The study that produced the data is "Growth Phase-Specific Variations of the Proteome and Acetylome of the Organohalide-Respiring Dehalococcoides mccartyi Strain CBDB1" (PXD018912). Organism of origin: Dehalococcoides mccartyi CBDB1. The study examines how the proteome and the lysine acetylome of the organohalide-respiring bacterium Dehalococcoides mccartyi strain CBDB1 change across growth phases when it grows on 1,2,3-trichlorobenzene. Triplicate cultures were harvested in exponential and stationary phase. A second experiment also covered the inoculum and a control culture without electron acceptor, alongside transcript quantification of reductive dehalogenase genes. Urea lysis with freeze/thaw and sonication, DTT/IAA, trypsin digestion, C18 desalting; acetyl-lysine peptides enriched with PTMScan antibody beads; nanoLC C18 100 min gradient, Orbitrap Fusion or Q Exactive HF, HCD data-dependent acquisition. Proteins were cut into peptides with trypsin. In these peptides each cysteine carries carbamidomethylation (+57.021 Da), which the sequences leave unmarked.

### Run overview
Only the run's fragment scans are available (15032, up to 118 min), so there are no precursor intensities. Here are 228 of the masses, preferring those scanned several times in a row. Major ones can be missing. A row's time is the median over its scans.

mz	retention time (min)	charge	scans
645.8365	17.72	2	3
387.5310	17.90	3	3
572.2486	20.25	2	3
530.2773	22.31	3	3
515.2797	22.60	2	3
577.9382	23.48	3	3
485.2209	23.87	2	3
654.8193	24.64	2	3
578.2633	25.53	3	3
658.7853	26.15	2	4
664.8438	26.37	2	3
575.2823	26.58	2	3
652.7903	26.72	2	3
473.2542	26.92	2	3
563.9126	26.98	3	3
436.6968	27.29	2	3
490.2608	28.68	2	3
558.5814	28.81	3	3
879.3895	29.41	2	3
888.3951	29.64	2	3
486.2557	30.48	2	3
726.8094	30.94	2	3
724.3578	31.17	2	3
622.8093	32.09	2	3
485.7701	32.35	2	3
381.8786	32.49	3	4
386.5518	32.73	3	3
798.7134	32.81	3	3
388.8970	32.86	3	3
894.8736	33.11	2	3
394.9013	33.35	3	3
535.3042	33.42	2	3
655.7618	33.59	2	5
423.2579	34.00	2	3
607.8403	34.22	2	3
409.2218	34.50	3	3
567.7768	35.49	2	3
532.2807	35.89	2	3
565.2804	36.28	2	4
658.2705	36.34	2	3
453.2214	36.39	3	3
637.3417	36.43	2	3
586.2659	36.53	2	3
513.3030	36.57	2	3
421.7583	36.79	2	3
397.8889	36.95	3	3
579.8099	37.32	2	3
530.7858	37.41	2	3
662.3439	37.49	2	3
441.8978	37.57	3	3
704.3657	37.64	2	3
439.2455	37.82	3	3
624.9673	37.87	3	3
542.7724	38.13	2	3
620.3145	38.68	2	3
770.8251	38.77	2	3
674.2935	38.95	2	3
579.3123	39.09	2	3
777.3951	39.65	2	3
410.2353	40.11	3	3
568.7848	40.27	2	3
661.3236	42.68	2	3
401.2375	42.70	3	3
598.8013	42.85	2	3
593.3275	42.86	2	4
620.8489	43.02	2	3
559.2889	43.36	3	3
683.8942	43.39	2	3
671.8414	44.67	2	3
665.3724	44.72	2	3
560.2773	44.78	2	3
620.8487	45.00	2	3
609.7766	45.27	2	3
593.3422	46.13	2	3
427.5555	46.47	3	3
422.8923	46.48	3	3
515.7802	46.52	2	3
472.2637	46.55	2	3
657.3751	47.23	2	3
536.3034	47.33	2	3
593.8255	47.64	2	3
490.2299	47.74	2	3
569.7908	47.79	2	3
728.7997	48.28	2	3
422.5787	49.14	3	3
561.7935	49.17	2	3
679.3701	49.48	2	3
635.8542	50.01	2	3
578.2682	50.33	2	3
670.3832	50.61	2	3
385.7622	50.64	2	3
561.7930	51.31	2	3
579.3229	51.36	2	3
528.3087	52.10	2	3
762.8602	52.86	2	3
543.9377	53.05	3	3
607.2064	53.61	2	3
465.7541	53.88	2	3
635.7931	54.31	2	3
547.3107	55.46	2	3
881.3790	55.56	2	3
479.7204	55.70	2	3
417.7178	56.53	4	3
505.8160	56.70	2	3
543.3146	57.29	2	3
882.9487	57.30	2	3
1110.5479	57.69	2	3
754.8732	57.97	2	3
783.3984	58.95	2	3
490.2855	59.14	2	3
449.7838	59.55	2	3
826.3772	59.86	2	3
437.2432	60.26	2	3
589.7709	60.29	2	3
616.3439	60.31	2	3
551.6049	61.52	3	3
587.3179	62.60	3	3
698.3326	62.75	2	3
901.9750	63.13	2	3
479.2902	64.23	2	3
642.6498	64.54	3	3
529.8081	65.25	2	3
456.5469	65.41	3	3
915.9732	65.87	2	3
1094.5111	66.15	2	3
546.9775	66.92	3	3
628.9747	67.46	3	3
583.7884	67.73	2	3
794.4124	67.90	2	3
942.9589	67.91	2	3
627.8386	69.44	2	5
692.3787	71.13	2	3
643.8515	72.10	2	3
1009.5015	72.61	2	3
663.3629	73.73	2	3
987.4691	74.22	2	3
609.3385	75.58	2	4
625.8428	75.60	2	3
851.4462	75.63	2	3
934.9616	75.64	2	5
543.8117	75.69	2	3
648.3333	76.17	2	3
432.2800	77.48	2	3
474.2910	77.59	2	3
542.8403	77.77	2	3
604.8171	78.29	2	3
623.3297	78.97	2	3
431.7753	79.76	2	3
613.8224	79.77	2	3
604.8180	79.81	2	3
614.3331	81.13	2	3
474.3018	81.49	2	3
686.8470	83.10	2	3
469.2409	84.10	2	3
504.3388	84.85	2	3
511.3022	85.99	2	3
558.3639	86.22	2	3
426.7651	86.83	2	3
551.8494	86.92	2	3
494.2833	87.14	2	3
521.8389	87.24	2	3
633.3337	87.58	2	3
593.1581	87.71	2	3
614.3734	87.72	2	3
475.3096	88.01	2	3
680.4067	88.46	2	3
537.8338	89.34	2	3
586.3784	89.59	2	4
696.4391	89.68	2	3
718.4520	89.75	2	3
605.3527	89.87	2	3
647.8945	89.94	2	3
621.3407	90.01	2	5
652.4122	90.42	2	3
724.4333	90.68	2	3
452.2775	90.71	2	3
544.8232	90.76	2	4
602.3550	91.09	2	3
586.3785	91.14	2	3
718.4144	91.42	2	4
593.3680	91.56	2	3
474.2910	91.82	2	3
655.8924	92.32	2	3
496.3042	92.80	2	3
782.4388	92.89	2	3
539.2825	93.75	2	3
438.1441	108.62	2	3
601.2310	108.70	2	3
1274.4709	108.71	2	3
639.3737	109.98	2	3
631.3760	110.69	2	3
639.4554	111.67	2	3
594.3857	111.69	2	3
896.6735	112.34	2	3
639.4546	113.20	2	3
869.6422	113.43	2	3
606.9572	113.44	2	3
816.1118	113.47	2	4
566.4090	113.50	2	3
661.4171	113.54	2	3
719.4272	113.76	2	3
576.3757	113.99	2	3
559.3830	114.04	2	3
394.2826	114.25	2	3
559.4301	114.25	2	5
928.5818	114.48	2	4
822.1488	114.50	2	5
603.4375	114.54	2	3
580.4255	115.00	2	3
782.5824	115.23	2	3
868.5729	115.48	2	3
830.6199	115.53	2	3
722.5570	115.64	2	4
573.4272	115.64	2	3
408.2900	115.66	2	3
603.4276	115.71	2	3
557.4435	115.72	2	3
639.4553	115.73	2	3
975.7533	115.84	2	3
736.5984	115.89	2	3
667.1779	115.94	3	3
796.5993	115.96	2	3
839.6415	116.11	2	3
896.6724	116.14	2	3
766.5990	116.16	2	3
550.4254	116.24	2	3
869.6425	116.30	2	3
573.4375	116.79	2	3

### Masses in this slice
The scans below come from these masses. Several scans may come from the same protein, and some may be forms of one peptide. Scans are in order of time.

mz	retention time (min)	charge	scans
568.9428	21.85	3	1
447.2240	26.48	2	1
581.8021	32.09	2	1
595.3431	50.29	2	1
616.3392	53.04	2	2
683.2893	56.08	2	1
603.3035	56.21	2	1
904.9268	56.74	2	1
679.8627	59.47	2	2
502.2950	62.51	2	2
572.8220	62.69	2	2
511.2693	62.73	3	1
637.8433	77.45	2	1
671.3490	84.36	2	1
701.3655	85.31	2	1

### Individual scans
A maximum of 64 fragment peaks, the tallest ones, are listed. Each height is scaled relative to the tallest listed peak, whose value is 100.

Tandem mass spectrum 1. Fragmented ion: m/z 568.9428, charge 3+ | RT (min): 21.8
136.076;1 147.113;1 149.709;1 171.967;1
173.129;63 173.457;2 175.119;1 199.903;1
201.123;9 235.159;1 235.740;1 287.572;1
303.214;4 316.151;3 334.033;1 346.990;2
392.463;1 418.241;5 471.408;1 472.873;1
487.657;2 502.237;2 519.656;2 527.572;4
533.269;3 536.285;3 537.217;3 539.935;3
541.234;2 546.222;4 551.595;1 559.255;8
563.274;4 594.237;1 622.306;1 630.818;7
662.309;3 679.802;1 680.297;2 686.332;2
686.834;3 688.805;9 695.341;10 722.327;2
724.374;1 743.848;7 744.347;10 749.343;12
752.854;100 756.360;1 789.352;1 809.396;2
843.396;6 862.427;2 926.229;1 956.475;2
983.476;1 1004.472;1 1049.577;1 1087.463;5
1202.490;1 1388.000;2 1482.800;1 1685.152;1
Peak annotations: 147.113 (y1 +K), 303.214 (y2 +R), 418.241 (y3 +D), 533.269 (y4 +D), 662.309 (y5 +E), 749.343 (y6 +S), 862.427 (y7 +L), 630.818 (y10²⁺ +NRQ), 695.341 (y11²⁺ +E), 752.854 (y12²⁺ +D), 502.237 (y12³⁺), 809.396 (y13²⁺ +I), 539.935 (y13³⁺), 201.123 (b2 +SI), 316.151 (b3 +D), 843.396 (b7), 956.475 (b8 +L), 622.306 (y10-NH3²⁺), 686.332 (y11-H2O²⁺), 743.848 (y12-H2O²⁺), 744.347 (y12-NH3²⁺), 173.129 (a2)
Putative peptide: SIDENRQLSEDDRK (secure, 99%)

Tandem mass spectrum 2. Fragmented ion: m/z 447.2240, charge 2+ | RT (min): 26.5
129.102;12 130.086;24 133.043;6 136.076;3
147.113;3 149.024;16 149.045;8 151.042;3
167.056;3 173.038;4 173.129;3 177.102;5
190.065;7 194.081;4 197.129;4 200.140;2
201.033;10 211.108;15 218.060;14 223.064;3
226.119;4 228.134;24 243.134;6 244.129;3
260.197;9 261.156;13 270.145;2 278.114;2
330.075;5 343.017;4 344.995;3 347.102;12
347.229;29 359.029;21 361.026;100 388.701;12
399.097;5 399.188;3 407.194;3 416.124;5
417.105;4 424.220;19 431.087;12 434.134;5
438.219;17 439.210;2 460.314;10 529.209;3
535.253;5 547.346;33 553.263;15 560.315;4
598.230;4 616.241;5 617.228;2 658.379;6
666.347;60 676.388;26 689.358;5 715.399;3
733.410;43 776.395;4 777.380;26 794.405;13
Peak annotations: 147.113 (y1 +K), 260.197 (y2 +I), 347.229 (y3 +S), 460.314 (y4 +I), 547.346 (y5 +S), 676.388 (y6 +E), 733.410 (y7 +G), 218.060 (b2 +CG), 347.102 (b3 +E), 434.134 (b4 +S), 129.102 (y1-H2O), 130.086 (y1-NH3), 658.379 (y6-H2O), 715.399 (y7-H2O), 416.124 (b4-H2O), 529.209 (b5-H2O), 616.241 (b6-H2O), 133.043 (a1), 190.065 (a2), 438.219 (parent-H2O²⁺)
Putative peptide: CGESISIK (secure, 99%)
Probable second peptide in the scan: VQLEYNK, charge 2, m/z 447.24; its peaks: 228.134 (b2), 261.156 (y2), 424.220 (y3), 553.263 (y4), 666.347 (y5), 794.405 (y6)

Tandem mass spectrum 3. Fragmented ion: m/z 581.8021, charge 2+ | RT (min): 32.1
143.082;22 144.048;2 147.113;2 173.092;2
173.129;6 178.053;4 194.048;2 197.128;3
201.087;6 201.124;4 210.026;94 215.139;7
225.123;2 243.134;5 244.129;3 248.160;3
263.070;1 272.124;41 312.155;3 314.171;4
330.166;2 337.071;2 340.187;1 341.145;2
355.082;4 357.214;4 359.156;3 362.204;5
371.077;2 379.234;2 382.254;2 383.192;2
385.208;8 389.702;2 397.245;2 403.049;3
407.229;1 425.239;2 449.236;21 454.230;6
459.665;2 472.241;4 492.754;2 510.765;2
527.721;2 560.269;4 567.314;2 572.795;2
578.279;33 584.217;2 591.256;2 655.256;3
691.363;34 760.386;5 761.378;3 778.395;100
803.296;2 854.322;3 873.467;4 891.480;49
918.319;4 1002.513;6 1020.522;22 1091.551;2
Peak annotations: 147.113 (y1 +K), 248.160 (y2 +T), 362.204 (y3 +N), 449.236 (y4 +S), 578.279 (y5 +E), 691.363 (y6 +L), 778.395 (y7 +S), 389.702 (y7²⁺), 891.480 (y8 +L), 1020.522 (y9 +E), 510.765 (y9²⁺), 1091.551 (y10 +A), 143.082 (b2 +AA), 272.124 (b3 +E), 385.208 (b4 +L), 472.241 (b5 +S), 560.269 (y5-H2O), 760.386 (y7-H2O), 873.467 (y8-H2O), 1002.513 (y9-H2O), 454.230 (b5-H2O), 567.314 (b6-H2O), 244.129 (a3), 357.214 (a4), 572.795 (parent-H2O²⁺), 173.092 (AE-CO internal), 173.129 (LS-CO internal), 201.087 (AE internal), 201.124 (LS internal), 215.139 (EL-CO internal), 225.123 (EL-H2O internal), 243.134 (EL internal), 312.155 (ELS-H2O internal), 314.171 (AEL internal), 330.166 (ELS internal)
Putative peptide: AAELSLESNTK (secure, 99%)

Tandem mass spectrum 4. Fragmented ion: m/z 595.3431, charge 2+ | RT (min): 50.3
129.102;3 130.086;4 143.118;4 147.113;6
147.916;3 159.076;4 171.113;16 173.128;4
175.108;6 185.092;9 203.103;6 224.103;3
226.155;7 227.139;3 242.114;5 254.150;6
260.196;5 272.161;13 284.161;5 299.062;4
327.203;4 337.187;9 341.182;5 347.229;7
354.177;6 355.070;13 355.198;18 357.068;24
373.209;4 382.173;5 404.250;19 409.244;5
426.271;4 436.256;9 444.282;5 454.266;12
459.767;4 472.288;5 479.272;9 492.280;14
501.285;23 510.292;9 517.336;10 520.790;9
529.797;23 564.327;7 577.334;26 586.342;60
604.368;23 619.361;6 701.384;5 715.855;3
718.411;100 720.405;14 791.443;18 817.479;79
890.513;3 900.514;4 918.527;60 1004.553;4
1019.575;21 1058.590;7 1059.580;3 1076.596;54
Peak annotations: 147.113 (y1 +K), 260.196 (y2 +L), 347.229 (y3 +S), 404.250 (y4 +G), 517.336 (y5 +L), 604.368 (y6 +S), 718.411 (y7 +N), 817.479 (y8 +V), 409.244 (y8²⁺), 918.527 (y9 +T), 459.767 (y9²⁺), 1019.575 (y10 +T), 510.292 (y10²⁺), 1076.596 (y11 +G), 171.113 (b2 +LG), 272.161 (b3 +T), 373.209 (b4 +T), 129.102 (y1-H2O), 130.086 (y1-NH3), 701.384 (y7-NH3), 900.514 (y9-H2O), 501.285 (y10-H2O²⁺), 1058.590 (y11-H2O), 529.797 (y11-H2O²⁺), 254.150 (b3-H2O), 355.198 (b4-H2O), 454.266 (b5-H2O), 143.118 (a2), 586.342 (parent-H2O²⁺), 159.076 (GT internal), 175.108 (TT-CO internal), 185.092 (TT-H2O internal), 203.103 (TT internal)
Putative peptide: LGTTVNSLGSLK (secure, 99%)
Probable second peptide in the scan: QGNVATFSPIR, charge 2, m/z 595.32; its peaks: 472.288 (y4), 619.361 (y5), 720.405 (y6), 791.443 (y7), 890.513 (y8), 1004.553 (y9)

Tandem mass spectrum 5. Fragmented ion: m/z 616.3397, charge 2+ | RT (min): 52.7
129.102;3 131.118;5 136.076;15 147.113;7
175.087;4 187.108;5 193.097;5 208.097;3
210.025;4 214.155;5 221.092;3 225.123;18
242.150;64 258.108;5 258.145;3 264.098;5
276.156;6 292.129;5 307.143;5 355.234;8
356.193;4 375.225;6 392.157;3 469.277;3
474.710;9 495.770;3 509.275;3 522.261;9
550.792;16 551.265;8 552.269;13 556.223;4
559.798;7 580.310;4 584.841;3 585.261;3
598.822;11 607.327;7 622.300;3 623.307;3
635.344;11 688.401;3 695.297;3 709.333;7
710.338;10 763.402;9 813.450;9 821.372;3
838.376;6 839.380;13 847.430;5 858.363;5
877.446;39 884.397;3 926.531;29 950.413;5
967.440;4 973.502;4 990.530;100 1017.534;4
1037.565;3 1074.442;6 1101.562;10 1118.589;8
Peak annotations: 147.113 (y1 +K), 276.156 (y2 +E), 375.225 (y3 +V), 522.261 (y4 +M[Oxidation]), 635.344 (y5 +L), 763.402 (y6 +Q), 877.446 (y7 +N), 990.530 (y8 +L), 495.770 (y8²⁺), 1118.589 (y9 +Q), 559.798 (y9²⁺), 242.150 (b2 +IQ), 355.234 (b3 +L), 469.277 (b4 +N), 129.102 (y1-H2O), 258.145 (y2-H2O), 813.450 (y7-CH4SO), 926.531 (y8-CH4SO), 973.502 (y8-NH3), 1101.562 (y9-NH3), 550.792 (y9-H2O²⁺), 225.123 (b2-NH3), 580.310 (b5-NH3), 214.155 (a2), 356.193 (QLN internal)
Putative peptide: IQLNQLM[Oxidation]VEK (secure, 99%)

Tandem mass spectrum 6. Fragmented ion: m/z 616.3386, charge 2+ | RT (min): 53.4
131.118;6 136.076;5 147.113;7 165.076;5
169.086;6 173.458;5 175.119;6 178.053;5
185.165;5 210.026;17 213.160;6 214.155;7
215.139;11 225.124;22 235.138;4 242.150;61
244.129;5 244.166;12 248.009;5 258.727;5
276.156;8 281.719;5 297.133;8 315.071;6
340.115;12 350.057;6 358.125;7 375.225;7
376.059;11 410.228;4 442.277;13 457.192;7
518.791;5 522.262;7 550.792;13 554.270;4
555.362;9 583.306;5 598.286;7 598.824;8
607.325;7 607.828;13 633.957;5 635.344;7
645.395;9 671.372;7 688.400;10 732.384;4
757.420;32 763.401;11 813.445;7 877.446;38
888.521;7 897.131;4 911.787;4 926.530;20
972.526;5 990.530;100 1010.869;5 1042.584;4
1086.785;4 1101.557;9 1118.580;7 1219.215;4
The same precursor as scan 5. The peaks in common include that scan's y2, y3, y4, y5, y6, y7, y8 and y9.
Peak annotations: 147.113 (y1 +K), 276.156 (y2 +E), 375.225 (y3 +V), 522.262 (y4 +M[Oxidation]), 635.344 (y5 +L), 763.401 (y6 +Q), 877.446 (y7 +N), 990.530 (y8 +L), 1118.580 (y9 +Q), 242.150 (b2 +IQ), 813.445 (y7-CH4SO), 926.530 (y8-CH4SO), 972.526 (y8-H2O), 1101.557 (y9-NH3), 550.792 (y9-H2O²⁺), 225.124 (b2-NH3), 214.155 (a2), 607.828 (parent-NH3²⁺)
Putative peptide: IQLNQLM[Oxidation]VEK (secure, 99%)

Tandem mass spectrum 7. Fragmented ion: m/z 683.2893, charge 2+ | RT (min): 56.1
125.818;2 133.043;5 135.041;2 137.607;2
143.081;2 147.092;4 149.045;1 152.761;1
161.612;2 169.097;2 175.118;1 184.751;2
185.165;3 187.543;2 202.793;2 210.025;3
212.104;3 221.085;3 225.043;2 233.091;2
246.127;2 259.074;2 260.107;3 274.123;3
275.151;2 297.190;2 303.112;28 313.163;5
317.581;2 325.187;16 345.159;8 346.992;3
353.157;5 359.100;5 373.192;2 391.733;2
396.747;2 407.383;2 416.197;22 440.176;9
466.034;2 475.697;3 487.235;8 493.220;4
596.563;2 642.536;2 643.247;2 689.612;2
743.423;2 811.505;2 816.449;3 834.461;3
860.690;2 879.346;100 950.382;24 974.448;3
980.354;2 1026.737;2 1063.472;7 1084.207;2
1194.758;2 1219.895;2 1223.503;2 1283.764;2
Peak annotations: 175.118 (y1 +R), 493.220 (y4 +SAC), 879.346 (y7 +PCE), 440.176 (y7²⁺), 950.382 (y8 +A), 475.697 (y8²⁺), 1063.472 (y9 +L), 1223.503 (y10 +C), 143.081 (b1 +[Carbamyl]-V), 303.112 (b2 +C), 416.197 (b3 +L), 487.235 (b4 +A), 169.097 (AP internal), 246.127 (CL-CO internal), 274.123 (CL internal), 345.159 (CLA internal), 133.043 (imm. C(cam))
Putative peptide: [Carbamyl]-VCLAPCESACR (probable, 90%)

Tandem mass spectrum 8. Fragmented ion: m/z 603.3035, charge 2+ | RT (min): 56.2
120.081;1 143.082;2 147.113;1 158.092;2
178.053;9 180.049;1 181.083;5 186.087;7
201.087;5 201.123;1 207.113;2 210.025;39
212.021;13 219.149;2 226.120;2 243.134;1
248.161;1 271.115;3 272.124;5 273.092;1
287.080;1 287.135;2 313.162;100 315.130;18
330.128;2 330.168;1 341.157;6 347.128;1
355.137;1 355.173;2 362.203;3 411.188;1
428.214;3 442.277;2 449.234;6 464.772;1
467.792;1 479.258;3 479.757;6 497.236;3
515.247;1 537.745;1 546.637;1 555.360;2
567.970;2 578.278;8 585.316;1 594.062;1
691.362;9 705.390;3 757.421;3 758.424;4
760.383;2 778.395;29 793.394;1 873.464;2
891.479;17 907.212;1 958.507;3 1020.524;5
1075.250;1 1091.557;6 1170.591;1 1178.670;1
Against scan 3, this peptide measures about 43.00 Da heavier. Recurring here: that scan's y3, y4, y5, y6, y7, y8, y9 and y10. Shifted by that mass: that scan's b2 to 186.087, b3 to 315.130, b4 to 428.214, b5 to 515.247.
Peak annotations: 147.113 (y1 +K), 248.161 (y2 +T), 362.203 (y3 +N), 449.234 (y4 +S), 578.278 (y5 +E), 691.362 (y6 +L), 778.395 (y7 +S), 891.479 (y8 +L), 1020.524 (y9 +E), 1091.557 (y10 +A), 186.087 (b2 +[Carbamyl]-AA), 315.130 (b3 +E), 428.214 (b4 +L), 515.247 (b5 +S), 760.383 (y7-H2O), 873.464 (y8-H2O), 497.236 (b5-H2O), 158.092 (a2), 287.135 (a3), 330.168 (ELS internal)
Putative peptide: [Carbamyl]-AAELSLESNTK (probable, 85%)

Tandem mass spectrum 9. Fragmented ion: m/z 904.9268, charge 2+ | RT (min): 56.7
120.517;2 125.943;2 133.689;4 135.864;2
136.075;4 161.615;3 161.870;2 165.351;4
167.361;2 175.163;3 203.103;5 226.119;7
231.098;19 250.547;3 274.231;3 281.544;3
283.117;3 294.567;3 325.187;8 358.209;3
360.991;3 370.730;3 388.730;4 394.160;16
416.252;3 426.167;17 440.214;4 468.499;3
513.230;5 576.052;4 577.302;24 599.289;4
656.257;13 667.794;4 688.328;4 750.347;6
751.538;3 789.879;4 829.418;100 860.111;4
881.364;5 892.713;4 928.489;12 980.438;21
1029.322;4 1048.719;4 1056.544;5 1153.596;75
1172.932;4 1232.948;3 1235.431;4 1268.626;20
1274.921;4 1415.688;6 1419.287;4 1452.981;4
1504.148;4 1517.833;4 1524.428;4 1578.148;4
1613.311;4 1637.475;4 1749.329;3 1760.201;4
Peak annotations: 829.418 (y7), 928.489 (y8 +V), 1056.544 (y9 +Q), 1153.596 (y10 +P), 577.302 (y10²⁺), 1268.626 (y11 +D), 1415.688 (y12 +F), 789.879 (y13²⁺ +Y), 231.098 (b2 +TE), 394.160 (b3 +Y), 656.257 (b5 +FD), 881.364 (b7 +PQ), 980.438 (b8 +V), 203.103 (a2), 226.119 (PQ internal), 325.187 (PQV internal), 426.167 (YFD internal), 440.214 (DPQV internal), 136.075 (imm. Y)
Putative peptide: TEYFDPQVPQTAEQR (secure, 99%)

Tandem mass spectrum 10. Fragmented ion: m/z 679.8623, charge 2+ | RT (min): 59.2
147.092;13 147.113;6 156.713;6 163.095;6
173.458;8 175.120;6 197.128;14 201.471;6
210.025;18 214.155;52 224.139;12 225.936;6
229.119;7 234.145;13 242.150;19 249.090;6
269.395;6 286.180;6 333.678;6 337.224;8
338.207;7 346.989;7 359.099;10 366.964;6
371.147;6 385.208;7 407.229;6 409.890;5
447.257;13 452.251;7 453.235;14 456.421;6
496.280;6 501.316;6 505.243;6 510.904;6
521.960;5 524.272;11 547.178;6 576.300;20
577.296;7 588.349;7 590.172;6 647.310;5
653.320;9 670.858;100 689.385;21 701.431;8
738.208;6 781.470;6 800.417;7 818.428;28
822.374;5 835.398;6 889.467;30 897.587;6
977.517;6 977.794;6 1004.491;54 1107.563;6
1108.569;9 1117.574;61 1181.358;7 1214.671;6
Peak annotations: 147.113 (y1 +K), 234.145 (y2 +S), 447.257 (y4 +NV), 576.300 (y5 +E), 689.385 (y6 +I), 818.428 (y7 +E), 889.467 (y8 +A), 1004.491 (y9 +D), 1117.574 (y10 +L), 242.150 (b2 +QI), 800.417 (y7-H2O), 224.139 (b2-H2O), 337.224 (b3-H2O), 338.207 (b3-NH3), 452.251 (b4-H2O), 453.235 (b4-NH3), 524.272 (b5-NH3), 653.320 (b6-NH3), 1107.563 (b10-H2O), 214.155 (a2), 670.858 (parent-H2O²⁺), 229.119 (LD internal)
Putative peptide: QILDAEIENVSK (secure, 99%)

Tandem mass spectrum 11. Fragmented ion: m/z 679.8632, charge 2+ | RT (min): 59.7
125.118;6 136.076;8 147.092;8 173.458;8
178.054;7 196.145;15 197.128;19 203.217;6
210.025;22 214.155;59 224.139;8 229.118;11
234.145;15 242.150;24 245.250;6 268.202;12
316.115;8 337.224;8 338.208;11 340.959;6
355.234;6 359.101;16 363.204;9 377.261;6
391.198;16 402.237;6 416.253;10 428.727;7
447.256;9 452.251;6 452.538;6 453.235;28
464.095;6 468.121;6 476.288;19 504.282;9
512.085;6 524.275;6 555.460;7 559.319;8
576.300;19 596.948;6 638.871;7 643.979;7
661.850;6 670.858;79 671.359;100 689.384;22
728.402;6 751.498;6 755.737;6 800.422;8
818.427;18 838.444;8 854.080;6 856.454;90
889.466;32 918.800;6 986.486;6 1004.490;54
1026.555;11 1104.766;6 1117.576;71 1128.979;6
The same precursor as scan 10. Recurring here: that scan's y2, y4, y5, y6, y7, y8, y9 and y10.
Peak annotations: 234.145 (y2 +SK), 447.256 (y4 +NV), 576.300 (y5 +E), 689.384 (y6 +I), 818.427 (y7 +E), 889.466 (y8 +A), 1004.490 (y9 +D), 1117.576 (y10 +L), 242.150 (b2 +QI), 355.234 (b3 +L), 800.422 (y7-H2O), 986.486 (y9-H2O), 224.139 (b2-H2O), 337.224 (b3-H2O), 338.208 (b3-NH3), 452.251 (b4-H2O), 453.235 (b4-NH3), 524.275 (b5-NH3), 214.155 (a2), 670.858 (parent-H2O²⁺), 229.118 (LD internal), 316.115 (DAE internal), 671.359 (parent-H2O²⁺ iso1)
Putative peptide: QILDAEIENVSK (secure, 99%)

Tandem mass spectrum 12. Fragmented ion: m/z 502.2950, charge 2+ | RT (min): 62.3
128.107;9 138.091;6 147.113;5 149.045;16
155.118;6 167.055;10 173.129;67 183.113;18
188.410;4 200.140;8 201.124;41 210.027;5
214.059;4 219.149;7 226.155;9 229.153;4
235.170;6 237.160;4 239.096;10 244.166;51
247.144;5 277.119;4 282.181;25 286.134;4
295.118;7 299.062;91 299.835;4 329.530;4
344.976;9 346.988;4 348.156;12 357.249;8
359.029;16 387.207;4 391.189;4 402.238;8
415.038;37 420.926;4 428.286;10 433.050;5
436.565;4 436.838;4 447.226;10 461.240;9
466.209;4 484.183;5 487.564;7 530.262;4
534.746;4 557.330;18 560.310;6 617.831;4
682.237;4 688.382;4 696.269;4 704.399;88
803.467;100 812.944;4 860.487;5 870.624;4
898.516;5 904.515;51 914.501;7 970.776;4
Peak annotations: 147.113 (y1 +K), 244.166 (y2 +P), 357.249 (y3 +L), 428.286 (y4 +A), 557.330 (y5 +E), 704.399 (y6 +F), 803.467 (y7 +V), 402.238 (y7²⁺), 904.515 (y8 +T), 201.124 (b2 +VT), 226.155 (y2-H2O), 183.113 (b2-H2O), 282.181 (b3-H2O), 173.129 (a2), 219.149 (VF-CO internal), 247.144 (VF internal), 277.119 (FE internal), 348.156 (FEA internal), 447.226 (VFEA internal), 461.240 (FEAL internal)
Putative peptide: VTVFEALPK (secure, 99%)

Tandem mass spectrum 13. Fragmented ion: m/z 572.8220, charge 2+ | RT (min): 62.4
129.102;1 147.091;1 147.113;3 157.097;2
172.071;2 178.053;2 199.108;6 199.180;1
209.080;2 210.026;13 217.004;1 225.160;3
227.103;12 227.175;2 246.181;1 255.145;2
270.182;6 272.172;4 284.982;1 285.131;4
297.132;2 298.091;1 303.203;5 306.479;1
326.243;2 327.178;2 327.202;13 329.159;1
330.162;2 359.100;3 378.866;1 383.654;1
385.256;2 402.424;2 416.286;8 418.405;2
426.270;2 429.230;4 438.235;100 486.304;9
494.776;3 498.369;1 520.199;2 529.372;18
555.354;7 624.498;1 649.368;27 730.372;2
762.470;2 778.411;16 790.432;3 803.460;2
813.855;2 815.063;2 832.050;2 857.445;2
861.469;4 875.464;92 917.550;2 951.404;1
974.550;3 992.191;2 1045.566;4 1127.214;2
Peak annotations: 272.172 (y2 +PR), 385.256 (y3 +L), 486.304 (y4 +T), 649.368 (y5 +Y), 778.411 (y6 +E), 875.464 (y7 +P), 438.235 (y7²⁺), 494.776 (y8²⁺ +I), 1045.566 (y9 +G), 157.097 (b2 +VG), 270.182 (b3 +I), 255.145 (y2-NH3), 857.445 (y7-H2O), 429.230 (y7-H2O²⁺), 129.102 (a2), 199.108 (PE-CO internal), 227.103 (PE internal)
Putative peptide: VGIPEYTLPR (secure, 99%)

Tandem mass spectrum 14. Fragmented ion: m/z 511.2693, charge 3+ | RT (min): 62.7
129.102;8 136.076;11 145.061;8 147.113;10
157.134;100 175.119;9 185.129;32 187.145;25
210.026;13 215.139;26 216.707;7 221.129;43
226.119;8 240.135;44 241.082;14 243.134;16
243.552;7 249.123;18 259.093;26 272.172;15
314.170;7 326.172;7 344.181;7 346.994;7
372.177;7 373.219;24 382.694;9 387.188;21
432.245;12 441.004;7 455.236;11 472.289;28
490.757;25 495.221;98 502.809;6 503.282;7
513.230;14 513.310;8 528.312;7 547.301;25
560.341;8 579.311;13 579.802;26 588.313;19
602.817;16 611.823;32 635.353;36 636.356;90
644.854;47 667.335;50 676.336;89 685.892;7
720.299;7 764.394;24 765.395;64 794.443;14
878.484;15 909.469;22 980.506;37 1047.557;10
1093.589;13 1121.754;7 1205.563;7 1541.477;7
Peak annotations: none
Putative peptide: no reliable match

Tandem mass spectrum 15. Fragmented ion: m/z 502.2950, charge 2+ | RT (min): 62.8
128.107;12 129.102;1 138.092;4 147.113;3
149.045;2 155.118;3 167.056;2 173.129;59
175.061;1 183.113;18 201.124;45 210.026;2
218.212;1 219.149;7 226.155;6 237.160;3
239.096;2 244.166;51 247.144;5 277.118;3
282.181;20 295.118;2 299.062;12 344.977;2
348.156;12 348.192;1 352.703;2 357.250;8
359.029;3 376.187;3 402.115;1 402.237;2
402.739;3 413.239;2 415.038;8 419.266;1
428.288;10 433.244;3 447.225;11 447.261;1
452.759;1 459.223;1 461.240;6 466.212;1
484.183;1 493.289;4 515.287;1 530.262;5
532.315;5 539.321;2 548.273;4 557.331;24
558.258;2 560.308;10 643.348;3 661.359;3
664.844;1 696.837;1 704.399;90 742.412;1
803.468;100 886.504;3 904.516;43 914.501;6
Same precursor as scan 12. Shared peaks include scan 12's y2, y3, y4, y5, y6, y7, y7²⁺ and y8.
Peak annotations: 147.113 (y1 +K), 244.166 (y2 +P), 357.250 (y3 +L), 428.288 (y4 +A), 557.331 (y5 +E), 704.399 (y6 +F), 352.703 (y6²⁺), 803.468 (y7 +V), 402.237 (y7²⁺), 904.516 (y8 +T), 452.759 (y8²⁺), 201.124 (b2 +VT), 447.261 (b4 +VF), 129.102 (y1-H2O), 226.155 (y2-H2O), 539.321 (y5-H2O), 886.504 (y8-H2O), 183.113 (b2-H2O), 282.181 (b3-H2O), 742.412 (b7-H2O), 173.129 (a2), 419.266 (a4), 493.289 (parent-H2O²⁺), 219.149 (VF-CO internal), 247.144 (VF internal), 277.118 (FE internal), 348.156 (FEA internal), 348.192 (TVF internal), 376.187 (VFE internal), 447.225 (VFEA internal), 461.240 (FEAL internal)
Putative peptide: VTVFEALPK (secure, 99%)

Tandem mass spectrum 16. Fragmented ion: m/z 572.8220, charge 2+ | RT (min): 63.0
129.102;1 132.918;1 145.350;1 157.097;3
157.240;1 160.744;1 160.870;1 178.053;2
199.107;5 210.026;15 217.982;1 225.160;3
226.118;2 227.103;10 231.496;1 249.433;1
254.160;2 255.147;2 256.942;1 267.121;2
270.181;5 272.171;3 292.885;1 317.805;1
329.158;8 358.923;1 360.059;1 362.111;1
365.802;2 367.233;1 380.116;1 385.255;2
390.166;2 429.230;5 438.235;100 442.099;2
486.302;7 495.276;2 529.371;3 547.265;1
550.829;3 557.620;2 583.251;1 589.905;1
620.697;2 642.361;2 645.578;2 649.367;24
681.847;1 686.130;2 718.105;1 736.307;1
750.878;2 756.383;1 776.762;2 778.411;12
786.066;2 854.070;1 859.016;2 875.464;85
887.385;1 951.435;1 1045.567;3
Same precursor as scan 13. Shared peaks include that scan's y2, y3, y4, y5, y6, y7, y7²⁺ and y9.
Peak annotations: 272.171 (y2 +PR), 385.255 (y3 +L), 486.302 (y4 +T), 649.367 (y5 +Y), 778.411 (y6 +E), 875.464 (y7 +P), 438.235 (y7²⁺), 1045.567 (y9 +GI), 157.097 (b2 +VG), 270.181 (b3 +I), 367.233 (b4 +P), 254.160 (y2-H2O), 255.147 (y2-NH3), 429.230 (y7-H2O²⁺), 129.102 (a2), 199.107 (PE-CO internal), 227.103 (PE internal), 390.166 (PEY internal)
Putative peptide: VGIPEYTLPR (secure, 99%)

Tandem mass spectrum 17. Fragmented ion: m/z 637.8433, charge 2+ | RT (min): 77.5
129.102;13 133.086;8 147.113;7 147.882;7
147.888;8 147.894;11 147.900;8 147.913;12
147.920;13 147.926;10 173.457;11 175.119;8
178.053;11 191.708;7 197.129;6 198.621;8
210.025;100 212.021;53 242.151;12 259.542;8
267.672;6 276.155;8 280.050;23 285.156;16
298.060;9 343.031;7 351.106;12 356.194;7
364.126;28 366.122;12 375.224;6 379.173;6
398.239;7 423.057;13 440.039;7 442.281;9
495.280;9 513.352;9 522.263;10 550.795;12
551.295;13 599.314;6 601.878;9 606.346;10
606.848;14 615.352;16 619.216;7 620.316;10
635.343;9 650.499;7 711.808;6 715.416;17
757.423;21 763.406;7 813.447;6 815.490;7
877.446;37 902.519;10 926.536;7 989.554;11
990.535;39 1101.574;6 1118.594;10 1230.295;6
Compared with scan 5, this peptide measures about 43.01 Da heavier. The peaks in common include that scan's y2, y3, y4, y5, y6, y7, y8 and y9. Moved by the same mass: that scan's b2 to 285.156, b3 to 398.239.
Peak annotations: 147.113 (y1 +K), 276.155 (y2 +E), 375.224 (y3 +V), 522.263 (y4 +M[Oxidation]), 635.343 (y5 +L), 763.406 (y6 +Q), 877.446 (y7 +N), 990.535 (y8 +L), 1118.594 (y9 +Q), 285.156 (b2 +[Carbamyl]-IQ), 398.239 (b3 +L), 813.447 (y7-CH4SO), 926.536 (y8-CH4SO), 1101.574 (y9-NH3), 550.795 (y9-H2O²⁺), 129.102 (a1), 356.194 (QLN internal), 551.295 (y9-H2O²⁺ iso1)
Putative peptide: [Carbamyl]-IQLNQLM[Oxidation]VEK (probable, 90%)

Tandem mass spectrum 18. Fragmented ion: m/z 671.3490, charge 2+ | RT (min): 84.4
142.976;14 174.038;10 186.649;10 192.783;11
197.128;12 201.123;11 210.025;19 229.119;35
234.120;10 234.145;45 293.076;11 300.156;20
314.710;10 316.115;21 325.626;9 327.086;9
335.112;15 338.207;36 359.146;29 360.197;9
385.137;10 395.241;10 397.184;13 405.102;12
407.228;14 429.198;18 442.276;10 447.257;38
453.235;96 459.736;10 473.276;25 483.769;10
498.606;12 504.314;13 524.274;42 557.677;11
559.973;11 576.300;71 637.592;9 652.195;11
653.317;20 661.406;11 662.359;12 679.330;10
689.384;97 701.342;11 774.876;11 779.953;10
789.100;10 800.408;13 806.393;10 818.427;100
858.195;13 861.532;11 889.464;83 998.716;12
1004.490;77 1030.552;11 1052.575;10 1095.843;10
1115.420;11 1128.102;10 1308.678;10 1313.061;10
Relative to scan 10, this peptide measures about 17.03 Da lighter. Shared peaks include that scan's y2, y4, y5, y6, y7, y8 and y9.
Peak annotations: 234.145 (y2 +SK), 447.257 (y4 +NV), 576.300 (y5 +E), 689.384 (y6 +I), 818.427 (y7 +E), 889.464 (y8 +A), 1004.490 (y9 +D), 338.207 (b3 +[Gln->pyro-Glu]-QIL), 453.235 (b4 +D), 524.274 (b5 +A), 653.317 (b6 +E), 800.408 (y7-H2O), 197.128 (a2), 201.123 (LD-CO internal), 229.119 (LD internal), 300.156 (LDA internal), 316.115 (DAE internal), 429.198 (LDAE internal)
Putative peptide: [Gln->pyro-Glu]-QILDAEIENVSK (secure, 99%)

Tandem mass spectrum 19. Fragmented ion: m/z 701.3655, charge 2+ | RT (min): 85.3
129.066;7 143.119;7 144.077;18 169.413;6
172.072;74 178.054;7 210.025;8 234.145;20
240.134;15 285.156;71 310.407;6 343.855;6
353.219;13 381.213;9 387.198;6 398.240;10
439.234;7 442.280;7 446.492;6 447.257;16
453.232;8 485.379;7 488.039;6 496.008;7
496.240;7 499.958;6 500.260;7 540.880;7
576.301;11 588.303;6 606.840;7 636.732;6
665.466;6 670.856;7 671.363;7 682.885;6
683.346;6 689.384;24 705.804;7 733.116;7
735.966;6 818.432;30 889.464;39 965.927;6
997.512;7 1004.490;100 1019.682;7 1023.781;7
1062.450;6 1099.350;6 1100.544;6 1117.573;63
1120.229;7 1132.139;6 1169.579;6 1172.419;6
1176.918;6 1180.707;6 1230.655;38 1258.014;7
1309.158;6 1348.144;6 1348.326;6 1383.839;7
Against scan 11, this peptide measures about 43.00 Da heavier. The peaks in common include scan 11's y2, y4, y5, y6, y7, y8, y9 and y10. Moved by the same mass: scan 11's b2 to 285.156, b3 to 398.240.
Peak annotations: 234.145 (y2 +SK), 447.257 (y4 +NV), 576.301 (y5 +E), 689.384 (y6 +I), 818.432 (y7 +E), 889.464 (y8 +A), 1004.490 (y9 +D), 1117.573 (y10 +L), 1230.655 (y11 +I), 172.072 (b1 +[Carbamyl]-Q), 285.156 (b2 +I), 398.240 (b3 +L), 1100.544 (y10-NH3), 381.213 (b3-NH3), 496.240 (b4-NH3), 144.077 (a1)
Putative peptide: [Carbamyl]-QILDAEIENVSK (probable, 90%)

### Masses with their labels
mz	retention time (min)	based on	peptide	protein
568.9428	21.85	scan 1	SIDENRQLSEDDRK	PpiC domain-containing protein (A0A916NZL6)
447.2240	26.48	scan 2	CGESISIK	cbdbA849
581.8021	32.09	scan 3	AAELSLESNTK	PpiC domain-containing protein (A0A916NZL6)
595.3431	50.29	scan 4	LGTTVNSLGSLK	cbdbA849
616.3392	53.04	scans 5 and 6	IQLNQLM[Oxidation]VEK	PpiC domain-containing protein (A0A916NZL6)
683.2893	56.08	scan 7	[Carbamyl]-VCLAPCESACR	cbdbA849
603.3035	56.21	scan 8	[Carbamyl]-AAELSLESNTK	PpiC domain-containing protein (A0A916NZL6)
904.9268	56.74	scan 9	TEYFDPQVPQTAEQR	PpiC domain-containing protein (A0A916NZL6)
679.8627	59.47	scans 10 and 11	QILDAEIENVSK	cbdbA849
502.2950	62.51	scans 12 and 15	VTVFEALPK	cbdbA849
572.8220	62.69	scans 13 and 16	VGIPEYTLPR	cbdbA849
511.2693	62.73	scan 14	unknown	-
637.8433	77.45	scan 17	[Carbamyl]-IQLNQLM[Oxidation]VEK	PpiC domain-containing protein (A0A916NZL6)
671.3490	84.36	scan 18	[Gln->pyro-Glu]-QILDAEIENVSK	cbdbA849
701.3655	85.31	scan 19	[Carbamyl]-QILDAEIENVSK	cbdbA849

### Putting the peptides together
- Scans 1, 3, 5, 6, 8, 9 and 17: 4 peptides of PpiC domain-containing protein (cbdbA1124, A0A916NZL6). These scans cover residues 105-114, 157-171, 201-211 and 369-382 of its 422 residues.
- Scans 2, 4, 7, 10, 11, 12, 13, 15, 16, 18 and 19: 6 peptides of Hydrogenase subunit (cbdbA849, A0A916KMI7). These scans cover residues 173-183, 187-194, 242-250, 257-278 and 285-296 of its 461 residues.